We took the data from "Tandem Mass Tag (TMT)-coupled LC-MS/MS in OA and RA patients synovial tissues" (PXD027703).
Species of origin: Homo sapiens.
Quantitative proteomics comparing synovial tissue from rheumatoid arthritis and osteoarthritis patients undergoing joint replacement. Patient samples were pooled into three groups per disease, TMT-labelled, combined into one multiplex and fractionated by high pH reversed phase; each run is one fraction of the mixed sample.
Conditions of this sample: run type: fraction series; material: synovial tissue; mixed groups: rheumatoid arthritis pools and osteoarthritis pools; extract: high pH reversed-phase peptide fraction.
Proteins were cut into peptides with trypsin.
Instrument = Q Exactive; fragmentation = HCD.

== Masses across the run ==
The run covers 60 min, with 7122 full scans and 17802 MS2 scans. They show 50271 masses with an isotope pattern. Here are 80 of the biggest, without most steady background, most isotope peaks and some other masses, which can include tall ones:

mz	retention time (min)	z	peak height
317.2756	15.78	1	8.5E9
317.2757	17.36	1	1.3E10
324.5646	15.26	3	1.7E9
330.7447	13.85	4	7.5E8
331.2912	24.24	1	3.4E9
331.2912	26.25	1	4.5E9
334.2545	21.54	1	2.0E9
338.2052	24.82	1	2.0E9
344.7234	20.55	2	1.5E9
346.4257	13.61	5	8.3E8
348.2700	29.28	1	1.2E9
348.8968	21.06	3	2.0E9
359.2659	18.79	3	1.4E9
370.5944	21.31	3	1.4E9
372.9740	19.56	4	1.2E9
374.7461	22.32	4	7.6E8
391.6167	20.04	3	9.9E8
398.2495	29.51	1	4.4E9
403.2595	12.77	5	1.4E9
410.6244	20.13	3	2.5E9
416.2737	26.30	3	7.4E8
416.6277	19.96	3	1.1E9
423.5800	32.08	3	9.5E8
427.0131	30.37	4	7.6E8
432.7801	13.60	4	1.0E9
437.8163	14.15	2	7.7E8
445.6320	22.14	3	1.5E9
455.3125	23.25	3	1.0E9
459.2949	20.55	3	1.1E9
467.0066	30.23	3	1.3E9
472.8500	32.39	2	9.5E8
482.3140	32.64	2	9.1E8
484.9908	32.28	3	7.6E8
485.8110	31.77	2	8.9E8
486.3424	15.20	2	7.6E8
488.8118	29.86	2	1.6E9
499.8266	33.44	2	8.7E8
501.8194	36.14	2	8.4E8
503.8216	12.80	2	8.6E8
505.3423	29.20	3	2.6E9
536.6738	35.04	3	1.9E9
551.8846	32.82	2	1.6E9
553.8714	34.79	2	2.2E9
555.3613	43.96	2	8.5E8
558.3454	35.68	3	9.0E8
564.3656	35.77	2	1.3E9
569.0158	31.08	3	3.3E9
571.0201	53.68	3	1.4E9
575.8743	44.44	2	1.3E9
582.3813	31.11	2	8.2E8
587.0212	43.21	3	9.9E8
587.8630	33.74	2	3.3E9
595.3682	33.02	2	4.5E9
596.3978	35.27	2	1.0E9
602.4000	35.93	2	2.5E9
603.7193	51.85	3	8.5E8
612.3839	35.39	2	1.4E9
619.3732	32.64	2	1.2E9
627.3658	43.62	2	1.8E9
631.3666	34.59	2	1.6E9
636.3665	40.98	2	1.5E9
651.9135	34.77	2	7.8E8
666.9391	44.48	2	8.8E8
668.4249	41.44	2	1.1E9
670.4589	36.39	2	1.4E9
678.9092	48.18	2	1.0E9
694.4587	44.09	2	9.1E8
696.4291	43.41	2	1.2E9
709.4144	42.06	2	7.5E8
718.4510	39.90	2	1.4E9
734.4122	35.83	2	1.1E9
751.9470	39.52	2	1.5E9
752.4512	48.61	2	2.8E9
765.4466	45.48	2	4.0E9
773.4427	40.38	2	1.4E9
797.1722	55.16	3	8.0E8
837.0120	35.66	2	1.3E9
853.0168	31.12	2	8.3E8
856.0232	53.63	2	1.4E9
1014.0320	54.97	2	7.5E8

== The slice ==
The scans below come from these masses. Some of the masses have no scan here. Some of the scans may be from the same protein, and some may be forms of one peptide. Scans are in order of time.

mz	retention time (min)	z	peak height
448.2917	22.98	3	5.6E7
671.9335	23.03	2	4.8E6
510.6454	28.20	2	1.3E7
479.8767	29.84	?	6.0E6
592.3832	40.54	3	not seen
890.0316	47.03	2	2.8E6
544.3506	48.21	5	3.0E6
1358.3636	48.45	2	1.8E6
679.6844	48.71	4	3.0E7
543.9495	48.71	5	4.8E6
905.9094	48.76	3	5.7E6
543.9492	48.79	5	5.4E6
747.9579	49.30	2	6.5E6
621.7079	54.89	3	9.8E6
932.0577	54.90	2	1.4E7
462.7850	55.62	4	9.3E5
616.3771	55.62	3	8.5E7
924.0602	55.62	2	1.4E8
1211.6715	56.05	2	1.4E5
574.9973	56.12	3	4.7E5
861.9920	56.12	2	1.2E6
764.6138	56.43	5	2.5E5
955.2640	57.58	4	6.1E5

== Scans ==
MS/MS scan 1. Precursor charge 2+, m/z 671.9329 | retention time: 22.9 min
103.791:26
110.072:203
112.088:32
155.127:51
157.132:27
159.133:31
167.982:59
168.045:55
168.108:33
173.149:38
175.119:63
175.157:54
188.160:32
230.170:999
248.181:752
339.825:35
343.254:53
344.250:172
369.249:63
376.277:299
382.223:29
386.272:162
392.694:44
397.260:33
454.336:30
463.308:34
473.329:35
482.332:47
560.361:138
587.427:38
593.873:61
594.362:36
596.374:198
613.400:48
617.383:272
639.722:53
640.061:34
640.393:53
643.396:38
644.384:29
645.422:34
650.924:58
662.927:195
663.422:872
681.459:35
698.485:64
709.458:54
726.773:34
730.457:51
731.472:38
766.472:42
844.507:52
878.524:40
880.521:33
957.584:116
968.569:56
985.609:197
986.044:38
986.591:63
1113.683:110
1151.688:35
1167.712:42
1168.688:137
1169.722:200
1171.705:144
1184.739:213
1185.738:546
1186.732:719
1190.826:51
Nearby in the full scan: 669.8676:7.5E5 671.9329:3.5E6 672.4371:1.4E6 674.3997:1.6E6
Sequence: [+229.1629]-RLNIGPSK[+229.1629] (confidence 99%)
From: Collagen alpha-3(VI) chain (COL6A3, P12111)
Peak annotations:
mz,ion
376.277,y1
463.308,y2
560.361,y3
617.383,y4
844.507,y6
386.272,b1
613.400,b3
482.332,b2-NH3
596.374,b3-NH3
709.458,b4-NH3
766.472,b5-NH3
662.927,parent-H2O^2
663.422,parent-NH3^2
112.088,immonium R-NH3
230.170,cleaved tag

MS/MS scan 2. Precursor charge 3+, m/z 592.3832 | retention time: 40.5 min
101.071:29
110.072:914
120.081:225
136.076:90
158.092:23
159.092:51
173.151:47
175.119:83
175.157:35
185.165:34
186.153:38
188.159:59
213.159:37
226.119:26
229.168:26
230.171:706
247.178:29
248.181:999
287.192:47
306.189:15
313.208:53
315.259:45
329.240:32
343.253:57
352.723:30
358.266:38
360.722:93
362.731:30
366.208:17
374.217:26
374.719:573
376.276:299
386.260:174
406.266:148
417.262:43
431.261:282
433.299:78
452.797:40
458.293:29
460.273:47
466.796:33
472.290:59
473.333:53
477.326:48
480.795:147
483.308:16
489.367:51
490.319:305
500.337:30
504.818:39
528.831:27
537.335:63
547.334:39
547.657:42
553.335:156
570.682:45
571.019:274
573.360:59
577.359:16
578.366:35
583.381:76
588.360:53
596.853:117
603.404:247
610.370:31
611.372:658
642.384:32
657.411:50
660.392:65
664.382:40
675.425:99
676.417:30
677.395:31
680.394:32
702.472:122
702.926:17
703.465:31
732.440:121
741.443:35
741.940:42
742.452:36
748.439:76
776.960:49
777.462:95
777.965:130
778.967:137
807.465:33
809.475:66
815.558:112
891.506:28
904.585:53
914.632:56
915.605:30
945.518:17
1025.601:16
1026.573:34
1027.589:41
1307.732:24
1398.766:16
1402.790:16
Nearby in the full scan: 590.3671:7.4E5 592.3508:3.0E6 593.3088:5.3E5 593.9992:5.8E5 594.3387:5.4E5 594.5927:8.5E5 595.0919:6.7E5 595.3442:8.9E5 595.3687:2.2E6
Sequence: [+229.1629]-GVPQHLVLVLGGK[+229.1629] (confidence 99%)
From: Collagen alpha-3(VI) chain (COL6A3, P12111)
Peak annotations:
mz,ion
376.276,y1
433.299,y2
490.319,y3
603.404,y4
702.472,y5
815.558,y6
914.632,y7
287.192,b1
386.260,b2
611.372,b4
748.439,b5
374.719,b5^2
431.261,b6^2
480.795,b7^2
537.335,b8^2
366.208,b5-NH3^2
358.266,a2
583.381,a4
185.165,internal LV-CO
213.159,internal LV
226.119,internal PQ
101.071,immonium Q
110.072,immonium H
230.171,cleaved tag

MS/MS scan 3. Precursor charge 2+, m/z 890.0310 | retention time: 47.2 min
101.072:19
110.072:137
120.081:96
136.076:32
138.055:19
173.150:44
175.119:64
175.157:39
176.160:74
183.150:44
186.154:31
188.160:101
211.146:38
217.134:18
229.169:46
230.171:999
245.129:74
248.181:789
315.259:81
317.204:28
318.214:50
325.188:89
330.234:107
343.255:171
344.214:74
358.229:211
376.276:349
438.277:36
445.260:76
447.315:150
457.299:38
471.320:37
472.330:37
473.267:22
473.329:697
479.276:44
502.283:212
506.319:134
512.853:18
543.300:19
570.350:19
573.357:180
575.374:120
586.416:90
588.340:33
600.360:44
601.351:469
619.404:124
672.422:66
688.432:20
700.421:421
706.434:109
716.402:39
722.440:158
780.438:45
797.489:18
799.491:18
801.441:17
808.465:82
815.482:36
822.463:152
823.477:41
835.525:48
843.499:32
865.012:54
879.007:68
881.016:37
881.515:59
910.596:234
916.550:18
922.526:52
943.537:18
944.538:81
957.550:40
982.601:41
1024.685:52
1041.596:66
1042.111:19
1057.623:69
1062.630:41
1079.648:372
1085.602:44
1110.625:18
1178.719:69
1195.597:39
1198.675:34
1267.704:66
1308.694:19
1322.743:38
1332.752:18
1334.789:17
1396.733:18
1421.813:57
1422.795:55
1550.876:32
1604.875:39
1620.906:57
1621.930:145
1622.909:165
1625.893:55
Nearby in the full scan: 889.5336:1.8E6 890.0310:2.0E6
Sequence: [+229.1629]-QSGVVPFIFQAK[+229.1629] (confidence 99%)
From: Collagen alpha-3(VI) chain (COL6A3, P12111)
Peak annotations:
mz,ion
376.276,y1
447.315,y2
575.374,y3
722.440,y4
835.525,y5
982.601,y6
1079.648,y7
1178.719,y8
1334.789,y10
358.229,b1
445.260,b2
502.283,b3
601.351,b4
700.421,b5
944.538,b7
1057.623,b8
1332.752,b10
1062.630,y7-NH3
780.438,b6-NH3
330.234,a1
573.357,a4
672.422,a5
916.550,a7
881.016,parent-H2O^2
881.515,parent-NH3^2
101.072,immonium Q
120.081,immonium F
230.171,cleaved tag

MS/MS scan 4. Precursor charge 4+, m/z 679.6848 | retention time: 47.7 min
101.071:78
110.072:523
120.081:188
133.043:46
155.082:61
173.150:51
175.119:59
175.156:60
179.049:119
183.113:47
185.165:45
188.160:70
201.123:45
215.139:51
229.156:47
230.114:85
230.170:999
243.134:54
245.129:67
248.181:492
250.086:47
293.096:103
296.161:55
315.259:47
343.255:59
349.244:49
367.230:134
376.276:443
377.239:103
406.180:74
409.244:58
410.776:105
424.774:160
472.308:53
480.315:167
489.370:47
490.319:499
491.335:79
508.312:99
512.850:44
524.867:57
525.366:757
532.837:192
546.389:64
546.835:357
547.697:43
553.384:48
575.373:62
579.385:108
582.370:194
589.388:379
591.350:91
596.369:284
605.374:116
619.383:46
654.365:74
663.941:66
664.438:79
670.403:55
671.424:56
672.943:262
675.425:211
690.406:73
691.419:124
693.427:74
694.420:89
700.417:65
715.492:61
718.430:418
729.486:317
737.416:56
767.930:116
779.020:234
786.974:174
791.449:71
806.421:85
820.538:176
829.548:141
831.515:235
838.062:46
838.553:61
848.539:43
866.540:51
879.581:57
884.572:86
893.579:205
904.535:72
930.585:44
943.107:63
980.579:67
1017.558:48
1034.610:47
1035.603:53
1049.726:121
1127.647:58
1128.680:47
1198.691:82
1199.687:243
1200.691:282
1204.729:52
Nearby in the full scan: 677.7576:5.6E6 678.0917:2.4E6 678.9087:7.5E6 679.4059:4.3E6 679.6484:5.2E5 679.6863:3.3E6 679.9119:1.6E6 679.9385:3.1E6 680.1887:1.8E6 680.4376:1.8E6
Sequence: [+229.1629]-HIVLK[+229.1629]PPTIVTQVIEVNK[+229.1629] (confidence 99%)
From: Collagen alpha-3(VI) chain (COL6A3, P12111)
Peak annotations:
mz,ion
376.276,y1
490.319,y2
589.388,y3
718.430,y4
831.515,y5
930.585,y6
675.425,y14^3
367.230,b1
480.315,b2
579.385,b3
1049.726,b5
525.366,b5^2
672.943,b8^2
729.486,b9^2
779.020,b10^2
829.548,b11^2
893.579,b12^2
943.107,b13^2
472.308,y2-H2O
700.417,y4-H2O
663.941,b8-H2O^2
820.538,b11-H2O^2
884.572,b12-H2O^2
183.113,internal VT-H2O
201.123,internal VT
215.139,internal TI
230.114,internal TQ
243.134,internal IE
296.161,internal PPT
409.244,internal PPTI
508.312,internal PPTIV
101.071,immonium Q
110.072,immonium H
230.170,cleaved tag
664.438,b8-H2O^2 M+1

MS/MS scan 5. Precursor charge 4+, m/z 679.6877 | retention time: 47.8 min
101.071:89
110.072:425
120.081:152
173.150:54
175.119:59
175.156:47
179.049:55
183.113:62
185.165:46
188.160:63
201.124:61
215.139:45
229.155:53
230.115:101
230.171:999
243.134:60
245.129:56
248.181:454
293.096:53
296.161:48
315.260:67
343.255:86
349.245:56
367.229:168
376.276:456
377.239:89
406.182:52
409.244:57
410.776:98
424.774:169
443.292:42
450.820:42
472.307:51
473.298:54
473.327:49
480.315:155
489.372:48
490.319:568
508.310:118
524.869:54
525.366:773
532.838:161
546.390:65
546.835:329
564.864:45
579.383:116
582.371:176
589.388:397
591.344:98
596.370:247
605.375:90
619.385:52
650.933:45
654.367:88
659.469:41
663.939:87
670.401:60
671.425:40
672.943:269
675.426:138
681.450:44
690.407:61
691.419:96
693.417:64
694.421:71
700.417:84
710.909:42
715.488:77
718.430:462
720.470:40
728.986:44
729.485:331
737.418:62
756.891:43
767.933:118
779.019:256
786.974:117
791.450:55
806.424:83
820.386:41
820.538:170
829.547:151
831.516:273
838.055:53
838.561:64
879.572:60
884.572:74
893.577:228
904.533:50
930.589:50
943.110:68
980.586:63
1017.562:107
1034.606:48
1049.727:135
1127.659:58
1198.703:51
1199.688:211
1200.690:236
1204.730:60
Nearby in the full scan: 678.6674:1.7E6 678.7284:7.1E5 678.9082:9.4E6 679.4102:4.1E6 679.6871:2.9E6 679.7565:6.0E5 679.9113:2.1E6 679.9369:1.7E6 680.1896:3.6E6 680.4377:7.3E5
Same precursor as scan 4 and at about the same time. Shared peaks include scan 4's b13^2, y1, y2, y3, y4, y5, y6 and y14^3.
Sequence: [+229.1629]-HIVLK[+229.1629]PPTIVTQVIEVNK[+229.1629] (confidence 90%)
From: Collagen alpha-3(VI) chain (COL6A3, P12111)
Peak annotations:
mz,ion
376.276,y1
490.319,y2
589.388,y3
718.430,y4
831.516,y5
930.589,y6
675.426,y14^3
367.229,b1
480.315,b2
579.383,b3
1049.727,b5
525.366,b5^2
672.943,b8^2
729.485,b9^2
779.019,b10^2
829.547,b11^2
893.577,b12^2
943.110,b13^2
472.307,y2-H2O
700.417,y4-H2O
663.939,b8-H2O^2
820.538,b11-H2O^2
884.572,b12-H2O^2
183.113,internal VT-H2O
201.124,internal VT
215.139,internal TI
230.115,internal TQ
243.134,internal IE
296.161,internal PPT
409.244,internal PPTI
508.310,internal PPTIV
101.071,immonium Q
110.072,immonium H
230.171,cleaved tag

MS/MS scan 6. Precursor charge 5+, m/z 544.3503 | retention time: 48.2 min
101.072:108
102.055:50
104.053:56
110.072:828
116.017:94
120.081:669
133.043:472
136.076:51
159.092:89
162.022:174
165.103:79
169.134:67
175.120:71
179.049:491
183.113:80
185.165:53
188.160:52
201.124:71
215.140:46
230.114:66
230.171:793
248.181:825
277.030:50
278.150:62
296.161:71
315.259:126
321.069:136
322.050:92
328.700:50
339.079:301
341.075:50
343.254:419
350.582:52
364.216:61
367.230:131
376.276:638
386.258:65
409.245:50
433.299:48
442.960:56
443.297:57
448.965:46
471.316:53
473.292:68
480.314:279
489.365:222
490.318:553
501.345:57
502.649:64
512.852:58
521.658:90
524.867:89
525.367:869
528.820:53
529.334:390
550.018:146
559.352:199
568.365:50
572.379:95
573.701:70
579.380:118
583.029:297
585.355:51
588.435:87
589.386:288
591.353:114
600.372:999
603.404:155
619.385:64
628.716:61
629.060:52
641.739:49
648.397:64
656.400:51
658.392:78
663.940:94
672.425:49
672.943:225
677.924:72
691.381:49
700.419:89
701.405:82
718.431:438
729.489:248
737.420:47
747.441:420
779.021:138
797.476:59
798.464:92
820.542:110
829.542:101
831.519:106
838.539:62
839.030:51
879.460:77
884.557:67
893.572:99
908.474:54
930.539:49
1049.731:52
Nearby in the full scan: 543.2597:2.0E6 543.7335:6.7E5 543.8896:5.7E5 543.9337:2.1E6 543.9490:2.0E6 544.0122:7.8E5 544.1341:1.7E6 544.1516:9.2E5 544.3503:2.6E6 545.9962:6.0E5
Sequence: [+229.1629]-HIVLK[+229.1629]PPTIVTQVIEVNK[+229.1629] as its M+2 isotope (confidence 99%)
From: Collagen alpha-3(VI) chain (COL6A3, P12111)
Peak annotations:
mz,ion
376.276,y1
490.318,y2
589.386,y3
718.431,y4
831.519,y5
367.230,b1
480.314,b2
579.380,b3
1049.731,b5
525.367,b5^2
350.582,b5^3
672.943,b8^2
448.965,b8^3
729.489,b9^2
779.021,b10^2
829.542,b11^2
893.572,b12^2
473.292,y2-NH3
700.419,y4-H2O
701.405,y4-NH3
663.940,b8-H2O^2
820.542,b11-H2O^2
884.557,b12-H2O^2
278.150,internal PPT-H2O
296.161,internal PPT
409.245,internal PPTI
101.072,immonium Q
102.055,immonium E
110.072,immonium H
230.171,cleaved tag

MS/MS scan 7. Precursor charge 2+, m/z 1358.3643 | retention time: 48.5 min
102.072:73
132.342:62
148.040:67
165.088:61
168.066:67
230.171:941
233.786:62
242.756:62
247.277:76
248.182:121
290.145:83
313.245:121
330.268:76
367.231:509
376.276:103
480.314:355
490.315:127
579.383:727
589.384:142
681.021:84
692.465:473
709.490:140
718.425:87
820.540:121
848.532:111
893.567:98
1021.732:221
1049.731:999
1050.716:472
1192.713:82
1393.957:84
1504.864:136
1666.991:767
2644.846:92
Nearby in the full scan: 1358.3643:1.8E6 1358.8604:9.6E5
Same neutral mass as scan 4, at another charge. Shared peaks include that scan's b2, b3, b5, b12^2, y1, y2, y3 and y4.
Sequence: [+229.1629]-HIVLK[+229.1629]PPTIVTQVIEVNK[+229.1629] (confidence 99%)
From: Collagen alpha-3(VI) chain (COL6A3, P12111)
Peak annotations:
mz,ion
376.276,y1
490.315,y2
589.384,y3
718.425,y4
1666.991,y13
367.231,b1
480.314,b2
579.383,b3
692.465,b4
1049.731,b5
893.567,b12^2
820.540,b11-H2O^2
1021.732,a5
230.171,cleaved tag

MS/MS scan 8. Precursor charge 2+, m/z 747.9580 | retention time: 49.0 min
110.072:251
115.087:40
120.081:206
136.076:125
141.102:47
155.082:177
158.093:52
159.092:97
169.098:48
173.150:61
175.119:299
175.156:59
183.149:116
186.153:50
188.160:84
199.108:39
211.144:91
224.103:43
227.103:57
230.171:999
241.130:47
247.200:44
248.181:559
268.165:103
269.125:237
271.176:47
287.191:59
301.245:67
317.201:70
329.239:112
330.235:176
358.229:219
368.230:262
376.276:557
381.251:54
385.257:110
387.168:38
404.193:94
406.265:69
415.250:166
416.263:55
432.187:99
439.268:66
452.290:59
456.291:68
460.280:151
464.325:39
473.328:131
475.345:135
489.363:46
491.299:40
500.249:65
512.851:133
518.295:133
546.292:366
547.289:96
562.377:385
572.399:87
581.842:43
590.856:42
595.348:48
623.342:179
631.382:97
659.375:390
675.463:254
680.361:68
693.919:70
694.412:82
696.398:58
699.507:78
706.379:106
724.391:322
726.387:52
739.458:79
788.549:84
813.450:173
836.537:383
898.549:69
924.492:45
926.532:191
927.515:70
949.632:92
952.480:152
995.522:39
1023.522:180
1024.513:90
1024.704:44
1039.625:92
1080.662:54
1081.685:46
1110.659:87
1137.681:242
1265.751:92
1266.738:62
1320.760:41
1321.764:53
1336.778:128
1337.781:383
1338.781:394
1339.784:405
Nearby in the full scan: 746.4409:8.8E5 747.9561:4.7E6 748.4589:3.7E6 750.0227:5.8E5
Sequence: [+229.1629]-QGMLPGLLAPLR (confidence 99%)
From: Collagen alpha-3(VI) chain (COL6A3, P12111)
Peak annotations:
mz,ion
175.119,y1
385.257,y3
456.291,y4
836.537,y8
1080.662,y10
1137.681,y11
358.229,b1
415.250,b2
546.292,b3
659.375,b4
813.450,b6
926.532,b7
1039.625,b8
1110.659,b9
158.093,y1-NH3
271.176,y2-NH3
368.230,y3-NH3
439.268,y4-NH3
330.235,a1
518.295,a3
631.382,a4
268.165,internal LPG
381.251,internal LPGL
452.290,internal PGLLA
230.171,cleaved tag

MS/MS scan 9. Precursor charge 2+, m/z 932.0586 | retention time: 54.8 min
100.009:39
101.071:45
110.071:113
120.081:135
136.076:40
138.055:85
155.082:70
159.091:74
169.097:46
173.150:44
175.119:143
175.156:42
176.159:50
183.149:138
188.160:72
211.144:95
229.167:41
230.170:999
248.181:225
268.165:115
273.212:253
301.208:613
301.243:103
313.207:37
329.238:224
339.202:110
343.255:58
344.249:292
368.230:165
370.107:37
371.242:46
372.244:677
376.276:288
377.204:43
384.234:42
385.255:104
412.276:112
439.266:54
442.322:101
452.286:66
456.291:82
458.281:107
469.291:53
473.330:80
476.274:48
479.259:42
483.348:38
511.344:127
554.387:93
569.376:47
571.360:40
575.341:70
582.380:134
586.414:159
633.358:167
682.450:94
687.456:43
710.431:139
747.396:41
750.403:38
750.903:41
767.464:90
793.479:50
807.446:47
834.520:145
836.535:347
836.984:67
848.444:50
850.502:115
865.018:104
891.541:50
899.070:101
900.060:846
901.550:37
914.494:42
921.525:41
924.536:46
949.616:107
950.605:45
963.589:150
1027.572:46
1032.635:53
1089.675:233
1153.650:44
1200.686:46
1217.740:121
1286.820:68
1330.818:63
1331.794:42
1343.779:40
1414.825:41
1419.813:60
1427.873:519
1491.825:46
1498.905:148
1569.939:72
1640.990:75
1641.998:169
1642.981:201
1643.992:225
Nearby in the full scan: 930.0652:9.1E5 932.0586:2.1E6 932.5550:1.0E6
Relative to scan 8, the neutral mass is about 368.20 Da heavier. Recurring here: that scan's y1, y3, y4 and y8. Moved by the same mass: that scan's b3 to 914.494 (b7 here), b4 to 1027.572 (b8 here).
Sequence: [+229.1629]-AAPLQGM[+15.9949]LPGLLAPLR (confidence 99%)
From: Collagen alpha-3(VI) chain (COL6A3, P12111)
Peak annotations:
mz,ion
175.119,y1
385.255,y3
456.291,y4
569.376,y5
682.450,y6
836.535,y8
949.616,y9
301.208,b1
372.244,b2
469.291,b3
582.380,b4
710.431,b5
767.464,b6
914.494,b7
1027.572,b8
368.230,y3-NH3
439.266,y4-NH3
1089.675,y11-CH4SO
1217.740,y12-CH4SO
1330.818,y13-CH4SO
1427.873,y14-CH4SO
1498.905,y15-CH4SO
850.502,b7-CH4SO
273.212,a1
344.249,a2
554.387,a4
900.060,parent-CH4SO^2
268.165,internal LPG
339.202,internal PLQ
452.286,internal PGLLA
101.071,immonium Q
230.170,cleaved tag
Likely co-fragmented peptide: [+229.1629]-M[+15.9949]VVPVAALFTPLK[+229.1629] (2+), giving y1 376.276, b2 476.274, b3 575.341, y3 586.414, y4 687.456, y5 834.520

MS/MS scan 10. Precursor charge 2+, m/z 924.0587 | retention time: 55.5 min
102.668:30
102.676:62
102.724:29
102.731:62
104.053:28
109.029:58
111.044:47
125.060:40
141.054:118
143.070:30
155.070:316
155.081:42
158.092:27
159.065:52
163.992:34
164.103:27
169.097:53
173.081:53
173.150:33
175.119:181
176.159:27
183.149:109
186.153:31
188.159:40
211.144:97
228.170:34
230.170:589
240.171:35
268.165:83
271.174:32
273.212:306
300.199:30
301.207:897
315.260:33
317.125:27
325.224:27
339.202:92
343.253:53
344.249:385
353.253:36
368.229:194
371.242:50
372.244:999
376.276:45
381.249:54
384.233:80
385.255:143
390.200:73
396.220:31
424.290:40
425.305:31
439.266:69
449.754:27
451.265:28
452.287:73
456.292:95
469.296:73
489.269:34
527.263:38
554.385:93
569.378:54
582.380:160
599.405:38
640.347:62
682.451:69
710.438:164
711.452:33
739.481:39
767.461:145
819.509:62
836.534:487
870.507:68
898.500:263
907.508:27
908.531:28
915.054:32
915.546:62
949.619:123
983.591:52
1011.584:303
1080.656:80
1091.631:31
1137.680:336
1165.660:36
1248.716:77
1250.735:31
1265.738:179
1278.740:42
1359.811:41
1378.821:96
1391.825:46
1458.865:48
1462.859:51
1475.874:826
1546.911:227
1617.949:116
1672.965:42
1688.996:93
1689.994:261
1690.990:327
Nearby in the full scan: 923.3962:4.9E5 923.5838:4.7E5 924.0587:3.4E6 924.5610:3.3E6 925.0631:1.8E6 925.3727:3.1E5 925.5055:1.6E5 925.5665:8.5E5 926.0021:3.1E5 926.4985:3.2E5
Compared with scan 9, the neutral mass is about 16.00 Da lighter. Shared peaks include scan 9's b5, b6, y1, y3, y4, y5, y8 and y9. Shifted by that mass: that scan's b7 to 898.500, b8 to 1011.584.
Sequence: [+229.1629]-AAPLQGMLPGLLAPLR (confidence 99%)
From: Collagen alpha-3(VI) chain (COL6A3, P12111)
Peak annotations:
mz,ion
175.119,y1
385.255,y3
456.292,y4
569.378,y5
739.481,y7
836.534,y8
949.619,y9
1080.656,y10
1137.680,y11
1265.738,y12
1378.821,y13
1475.874,y14
1546.911,y15
301.207,b1
372.244,b2
469.296,b3
582.380,b4
710.438,b5
767.461,b6
898.500,b7
1011.584,b8
1165.660,b10
1278.740,b11
1391.825,b12
1462.859,b13
158.092,y1-NH3
271.174,y2-NH3
368.229,y3-NH3
439.266,y4-NH3
819.509,y8-NH3
1248.716,y12-NH3
273.212,a1
344.249,a2
554.385,a4
870.507,a7
983.591,a8
915.054,parent-H2O^2
915.546,parent-NH3^2
155.081,internal PG
169.097,internal AP
183.149,internal PL-CO
211.144,internal PL
268.165,internal LPG
317.125,internal QGM
339.202,internal PLQ
381.249,internal LPGL
452.287,internal PGLLA
527.263,internal PLQGM
640.347,internal PLQGML
104.053,immonium M
230.170,cleaved tag

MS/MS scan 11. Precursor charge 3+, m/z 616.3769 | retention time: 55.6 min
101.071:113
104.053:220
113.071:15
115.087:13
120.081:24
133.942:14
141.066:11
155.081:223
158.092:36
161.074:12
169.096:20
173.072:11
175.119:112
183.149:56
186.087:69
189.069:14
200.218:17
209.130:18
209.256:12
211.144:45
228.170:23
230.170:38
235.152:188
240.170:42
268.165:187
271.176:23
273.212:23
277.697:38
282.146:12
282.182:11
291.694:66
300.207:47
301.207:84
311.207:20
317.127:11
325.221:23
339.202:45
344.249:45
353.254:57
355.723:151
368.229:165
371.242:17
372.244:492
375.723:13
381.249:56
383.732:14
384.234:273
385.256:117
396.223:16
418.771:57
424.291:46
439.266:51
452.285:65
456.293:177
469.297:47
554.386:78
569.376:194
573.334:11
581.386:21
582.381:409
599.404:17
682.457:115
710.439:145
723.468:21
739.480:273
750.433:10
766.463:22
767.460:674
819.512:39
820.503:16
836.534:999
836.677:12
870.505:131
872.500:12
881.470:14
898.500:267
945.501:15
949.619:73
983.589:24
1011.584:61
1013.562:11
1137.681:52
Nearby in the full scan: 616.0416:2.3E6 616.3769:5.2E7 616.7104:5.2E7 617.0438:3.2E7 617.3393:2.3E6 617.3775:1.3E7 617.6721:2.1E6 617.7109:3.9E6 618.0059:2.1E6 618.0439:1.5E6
The same neutral mass as scan 10, in a different charge state and at about the same time. Recurring here: scan 10's y1, y3, y4, y5, y7, y8, y9 and y11.
Sequence: [+229.1629]-AAPLQGMLPGLLAPLR (confidence 99%)
From: Collagen alpha-3(VI) chain (COL6A3, P12111)
Peak annotations:
mz,ion
175.119,y1
385.256,y3
456.293,y4
569.376,y5
682.457,y6
739.480,y7
836.534,y8
418.771,y8^2
949.619,y9
1137.681,y11
301.207,b1
372.244,b2
469.297,b3
582.381,b4
710.439,b5
767.460,b6
898.500,b7
1011.584,b8
158.092,y1-NH3
271.176,y2-NH3
368.229,y3-NH3
439.266,y4-NH3
819.512,y8-NH3
750.433,b6-NH3
881.470,b7-NH3
273.212,a1
344.249,a2
554.386,a4
870.505,a7
983.589,a8
155.081,internal PG
161.074,internal GM-CO
169.096,internal AP
183.149,internal PL-CO
186.087,internal QG
189.069,internal GM
211.144,internal PL
268.165,internal LPG
282.182,internal APL
317.127,internal QGM
339.202,internal PLQ
381.249,internal LPGL
396.223,internal PLQG
452.285,internal PGLLA
101.071,immonium Q
104.053,immonium M
230.170,cleaved tag

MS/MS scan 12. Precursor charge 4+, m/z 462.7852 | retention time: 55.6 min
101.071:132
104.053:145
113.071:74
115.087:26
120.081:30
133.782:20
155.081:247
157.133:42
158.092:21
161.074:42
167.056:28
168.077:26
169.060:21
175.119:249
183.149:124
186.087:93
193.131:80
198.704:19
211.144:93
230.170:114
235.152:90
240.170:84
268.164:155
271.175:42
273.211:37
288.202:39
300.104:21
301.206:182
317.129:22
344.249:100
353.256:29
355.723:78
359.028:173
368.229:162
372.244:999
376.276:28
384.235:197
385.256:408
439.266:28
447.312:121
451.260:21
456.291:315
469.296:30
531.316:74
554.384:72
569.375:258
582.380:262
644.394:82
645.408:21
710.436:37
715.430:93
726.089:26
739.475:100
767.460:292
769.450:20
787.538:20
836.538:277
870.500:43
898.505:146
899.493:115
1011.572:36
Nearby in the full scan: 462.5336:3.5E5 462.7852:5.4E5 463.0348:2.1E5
Sequence: [+229.1629]-AAPLQGMLPGLLAPLR as its M+1 isotope (confidence 99%)
From: Collagen alpha-3(VI) chain (COL6A3, P12111)
Peak annotations:
mz,ion
175.119,y1
288.202,y2
385.256,y3
193.131,y3^2
456.291,y4
569.375,y5
739.475,y7
836.538,y8
301.206,b1
372.244,b2
469.296,b3
582.380,b4
710.436,b5
767.460,b6
898.505,b7
1011.572,b8
158.092,y1-NH3
271.175,y2-NH3
368.229,y3-NH3
439.266,y4-NH3
273.211,a1
344.249,a2
554.384,a4
870.500,a7
155.081,internal PG
183.149,internal PL-CO
186.087,internal QG
211.144,internal PL
268.164,internal LPG
317.129,internal QGM
101.071,immonium Q
104.053,immonium M
230.170,cleaved tag

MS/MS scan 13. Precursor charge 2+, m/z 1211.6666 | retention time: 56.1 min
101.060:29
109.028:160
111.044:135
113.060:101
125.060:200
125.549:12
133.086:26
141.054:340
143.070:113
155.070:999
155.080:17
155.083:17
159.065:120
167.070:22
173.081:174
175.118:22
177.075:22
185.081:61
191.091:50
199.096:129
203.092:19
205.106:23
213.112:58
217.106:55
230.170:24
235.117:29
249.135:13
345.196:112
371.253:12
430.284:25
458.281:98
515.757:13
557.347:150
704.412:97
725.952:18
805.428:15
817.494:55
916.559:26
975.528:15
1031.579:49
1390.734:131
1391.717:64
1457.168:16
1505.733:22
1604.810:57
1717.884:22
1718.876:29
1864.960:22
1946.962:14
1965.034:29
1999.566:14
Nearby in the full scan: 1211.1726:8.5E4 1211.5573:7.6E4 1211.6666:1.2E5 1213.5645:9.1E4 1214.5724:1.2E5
Sequence: [+229.1629]-DIVFLVDGSSALGLANFNAIR as its M+1 isotope (confidence 85%)
From: Collagen alpha-3(VI) chain (COL6A3, P12111)
Peak annotations:
mz,ion
175.118,y1
805.428,y7
975.528,y9
1390.734,y14
1505.733,y15
1604.810,y16
1717.884,y17
1864.960,y18
345.196,b1
458.281,b2
557.347,b3
704.412,b4
817.494,b5
916.559,b6
1031.579,b7
430.284,a2
230.170,cleaved tag
1718.876,y17 M+1

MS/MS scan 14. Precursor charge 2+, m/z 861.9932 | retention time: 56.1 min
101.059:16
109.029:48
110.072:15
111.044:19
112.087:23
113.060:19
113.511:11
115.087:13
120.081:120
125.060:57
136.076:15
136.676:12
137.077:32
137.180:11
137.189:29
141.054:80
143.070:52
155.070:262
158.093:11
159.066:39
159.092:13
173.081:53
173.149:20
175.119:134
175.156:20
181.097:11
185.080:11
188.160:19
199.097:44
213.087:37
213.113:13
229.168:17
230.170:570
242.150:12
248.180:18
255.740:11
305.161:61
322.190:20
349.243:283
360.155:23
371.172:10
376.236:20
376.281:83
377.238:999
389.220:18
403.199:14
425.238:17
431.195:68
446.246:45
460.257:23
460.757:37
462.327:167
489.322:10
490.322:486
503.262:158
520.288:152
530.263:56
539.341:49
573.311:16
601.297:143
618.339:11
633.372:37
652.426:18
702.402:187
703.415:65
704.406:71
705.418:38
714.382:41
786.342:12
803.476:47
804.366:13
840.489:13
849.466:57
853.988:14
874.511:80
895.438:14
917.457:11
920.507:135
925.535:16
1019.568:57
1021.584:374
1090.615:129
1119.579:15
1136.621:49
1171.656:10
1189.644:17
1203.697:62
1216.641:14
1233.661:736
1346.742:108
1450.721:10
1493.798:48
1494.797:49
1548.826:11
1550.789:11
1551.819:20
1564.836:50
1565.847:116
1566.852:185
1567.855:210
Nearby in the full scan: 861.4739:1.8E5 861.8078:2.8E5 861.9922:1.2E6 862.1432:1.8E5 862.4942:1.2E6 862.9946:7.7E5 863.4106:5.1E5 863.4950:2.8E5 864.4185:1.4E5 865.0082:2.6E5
Sequence: [+229.1629]-FIPDFAVAIPTFR (confidence 99%)
From: Collagen alpha-3(VI) chain (COL6A3, P12111)
Peak annotations:
mz,ion
175.119,y1
322.190,y2
520.288,y4
633.372,y5
704.406,y6
803.476,y7
874.511,y8
1021.584,y9
1136.621,y10
1233.661,y11
1346.742,y12
377.238,b1
490.322,b2
702.402,b4
849.466,b5
920.507,b6
1019.568,b7
1090.615,b8
1203.697,b9
158.093,y1-NH3
305.161,y2-NH3
503.262,y4-NH3
1119.579,y10-NH3
1216.641,y11-NH3
349.243,a1
462.327,a2
213.087,internal PD
242.150,internal AVA
360.155,internal PDF
389.220,internal FAVA
431.195,internal PDFA
530.263,internal PDFAV
601.297,internal PDFAVA
112.087,immonium R-NH3
120.081,immonium F
230.170,cleaved tag

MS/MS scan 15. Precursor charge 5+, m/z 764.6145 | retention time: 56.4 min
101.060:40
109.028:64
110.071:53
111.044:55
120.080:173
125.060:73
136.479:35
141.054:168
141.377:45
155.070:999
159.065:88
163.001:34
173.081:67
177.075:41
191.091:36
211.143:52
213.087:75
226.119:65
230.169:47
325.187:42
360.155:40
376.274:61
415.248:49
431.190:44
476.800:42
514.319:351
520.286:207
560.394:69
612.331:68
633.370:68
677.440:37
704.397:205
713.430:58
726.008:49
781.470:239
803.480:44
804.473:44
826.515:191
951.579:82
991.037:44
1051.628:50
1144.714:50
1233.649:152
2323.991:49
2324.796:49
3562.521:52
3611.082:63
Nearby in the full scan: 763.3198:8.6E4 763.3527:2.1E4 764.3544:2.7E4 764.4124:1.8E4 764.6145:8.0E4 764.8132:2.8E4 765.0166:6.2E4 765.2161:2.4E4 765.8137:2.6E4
Sequence: [+229.1629]-GGAVPIGIGIGNADITEMQTISFIPDFAVAIPTFR as its M+1 isotope (confidence 80%); alternatively [+229.1629]-GGAVPIGIGIGN[+0.9840]ADITEMQTISFIPDFAVAIPTFR (confidence 5%)
From: Collagen alpha-3(VI) chain (COL6A3, P12111)
Peak annotations, taking the likeliest candidate:
mz,ion
520.286,y4
633.370,y5
704.397,y6
803.480,y7
1233.649,y11
415.248,b3
514.319,b4
781.470,b7
951.579,b9
325.187,internal GAVP
360.155,internal PDF
431.190,internal PDFA
120.080,immonium F
230.169,cleaved tag

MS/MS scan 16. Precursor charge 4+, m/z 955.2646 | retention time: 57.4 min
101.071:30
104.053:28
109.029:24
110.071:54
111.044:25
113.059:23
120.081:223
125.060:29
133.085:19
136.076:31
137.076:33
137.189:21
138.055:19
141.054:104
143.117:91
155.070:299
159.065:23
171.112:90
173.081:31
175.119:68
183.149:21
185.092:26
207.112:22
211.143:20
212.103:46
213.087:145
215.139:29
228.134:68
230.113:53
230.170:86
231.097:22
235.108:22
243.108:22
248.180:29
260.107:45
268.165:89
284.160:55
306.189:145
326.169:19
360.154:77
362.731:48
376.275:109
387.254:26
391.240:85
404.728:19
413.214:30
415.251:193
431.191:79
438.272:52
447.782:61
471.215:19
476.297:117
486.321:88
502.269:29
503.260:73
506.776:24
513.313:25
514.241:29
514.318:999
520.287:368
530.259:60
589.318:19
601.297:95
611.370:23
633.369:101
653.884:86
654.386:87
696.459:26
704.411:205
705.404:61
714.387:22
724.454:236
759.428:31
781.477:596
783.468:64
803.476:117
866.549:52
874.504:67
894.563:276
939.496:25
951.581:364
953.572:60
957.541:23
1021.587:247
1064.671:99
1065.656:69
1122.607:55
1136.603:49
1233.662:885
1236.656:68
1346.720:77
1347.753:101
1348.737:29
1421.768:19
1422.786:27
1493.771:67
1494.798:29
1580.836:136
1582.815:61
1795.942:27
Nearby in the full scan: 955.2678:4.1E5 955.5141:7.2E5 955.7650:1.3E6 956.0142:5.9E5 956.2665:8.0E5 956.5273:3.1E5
Relative to scan 14, the neutral mass is about 2095.06 Da heavier. Shared peaks include that scan's y4, y5, y6, y7, y8, y9, y10 and y11.
Sequence: [+229.1629]-GGAVPIGIGIGNADITEMQTISFIPDFAVAIPTFR (confidence 99%)
From: Collagen alpha-3(VI) chain (COL6A3, P12111)
Peak annotations:
mz,ion
175.119,y1
520.287,y4
633.369,y5
704.411,y6
803.476,y7
874.504,y8
1021.587,y9
1136.603,y10
1233.662,y11
1580.836,y14
415.251,b3
514.318,b4
611.370,b5
724.454,b6
781.477,b7
894.563,b8
951.581,b9
1064.671,b10
502.269,y4-H2O
503.260,y4-NH3
387.254,a3
486.321,a4
696.459,a6
143.117,internal AV-CO
171.112,internal AV
183.149,internal PI-CO
185.092,internal PD-CO
207.112,internal SF-CO
211.143,internal PI
212.103,internal QT-H2O
213.087,internal PD
215.139,internal IT
228.134,internal GAV
230.113,internal QT
231.097,internal TE
235.108,internal SF
243.108,internal GNA
260.107,internal MQ
268.165,internal AVP
326.169,internal IPD
360.154,internal PDF
431.191,internal PDFA
438.272,internal PIGIG
530.259,internal PDFAV
601.297,internal PDFAVA
101.071,immonium Q
104.053,immonium M
120.081,immonium F
230.170,cleaved tag

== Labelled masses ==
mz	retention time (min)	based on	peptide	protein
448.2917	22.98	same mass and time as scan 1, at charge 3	[+229.1629]-RLNIGPSK[+229.1629]	COL6A3
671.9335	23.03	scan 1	[+229.1629]-RLNIGPSK[+229.1629]	COL6A3
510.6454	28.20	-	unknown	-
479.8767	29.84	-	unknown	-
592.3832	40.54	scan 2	[+229.1629]-GVPQHLVLVLGGK[+229.1629]	COL6A3
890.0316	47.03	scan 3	[+229.1629]-QSGVVPFIFQAK[+229.1629]	COL6A3
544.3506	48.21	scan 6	[+229.1629]-HIVLK[+229.1629]PPTIVTQVIEVNK[+229.1629] as its M+2 isotope	COL6A3
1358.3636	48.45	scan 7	[+229.1629]-HIVLK[+229.1629]PPTIVTQVIEVNK[+229.1629]	COL6A3
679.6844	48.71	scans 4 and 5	[+229.1629]-HIVLK[+229.1629]PPTIVTQVIEVNK[+229.1629]	COL6A3
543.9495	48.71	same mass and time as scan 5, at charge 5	[+229.1629]-HIVLK[+229.1629]PPTIVTQVIEVNK[+229.1629]	COL6A3
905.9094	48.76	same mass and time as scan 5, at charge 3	[+229.1629]-HIVLK[+229.1629]PPTIVTQVIEVNK[+229.1629]	COL6A3
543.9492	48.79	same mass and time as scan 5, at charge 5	[+229.1629]-HIVLK[+229.1629]PPTIVTQVIEVNK[+229.1629]	COL6A3
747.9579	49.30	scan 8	[+229.1629]-QGMLPGLLAPLR	COL6A3
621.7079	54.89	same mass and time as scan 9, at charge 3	[+229.1629]-AAPLQGM[+15.9949]LPGLLAPLR	COL6A3
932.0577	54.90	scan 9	[+229.1629]-AAPLQGM[+15.9949]LPGLLAPLR	COL6A3
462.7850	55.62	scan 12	[+229.1629]-AAPLQGMLPGLLAPLR as its M+1 isotope	COL6A3
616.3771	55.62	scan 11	[+229.1629]-AAPLQGMLPGLLAPLR	COL6A3
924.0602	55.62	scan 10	[+229.1629]-AAPLQGMLPGLLAPLR	COL6A3
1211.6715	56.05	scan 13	[+229.1629]-DIVFLVDGSSALGLANFNAIR as its M+1 isotope	COL6A3
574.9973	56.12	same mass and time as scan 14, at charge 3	[+229.1629]-FIPDFAVAIPTFR	COL6A3
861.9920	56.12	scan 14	[+229.1629]-FIPDFAVAIPTFR	COL6A3
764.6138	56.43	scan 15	[+229.1629]-GGAVPIGIGIGNADITEMQTISFIPDFAVAIPTFR as its M+1 isotope (uncertain)	COL6A3
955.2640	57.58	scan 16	[+229.1629]-GGAVPIGIGIGNADITEMQTISFIPDFAVAIPTFR	COL6A3

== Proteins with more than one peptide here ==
- Scans 1, 2, 3, 4, 5, 6, 7, 8, 9, 10, 11, 12, 13, 14, 15 and 16: 9 peptides of Collagen alpha-3(VI) chain (COL6A3, P12111). These scans cover residues 426-443, 445-465, 610-625, 965-976, 1158-1192, 1465-1472 and 1539-1551 of its 3177 residues.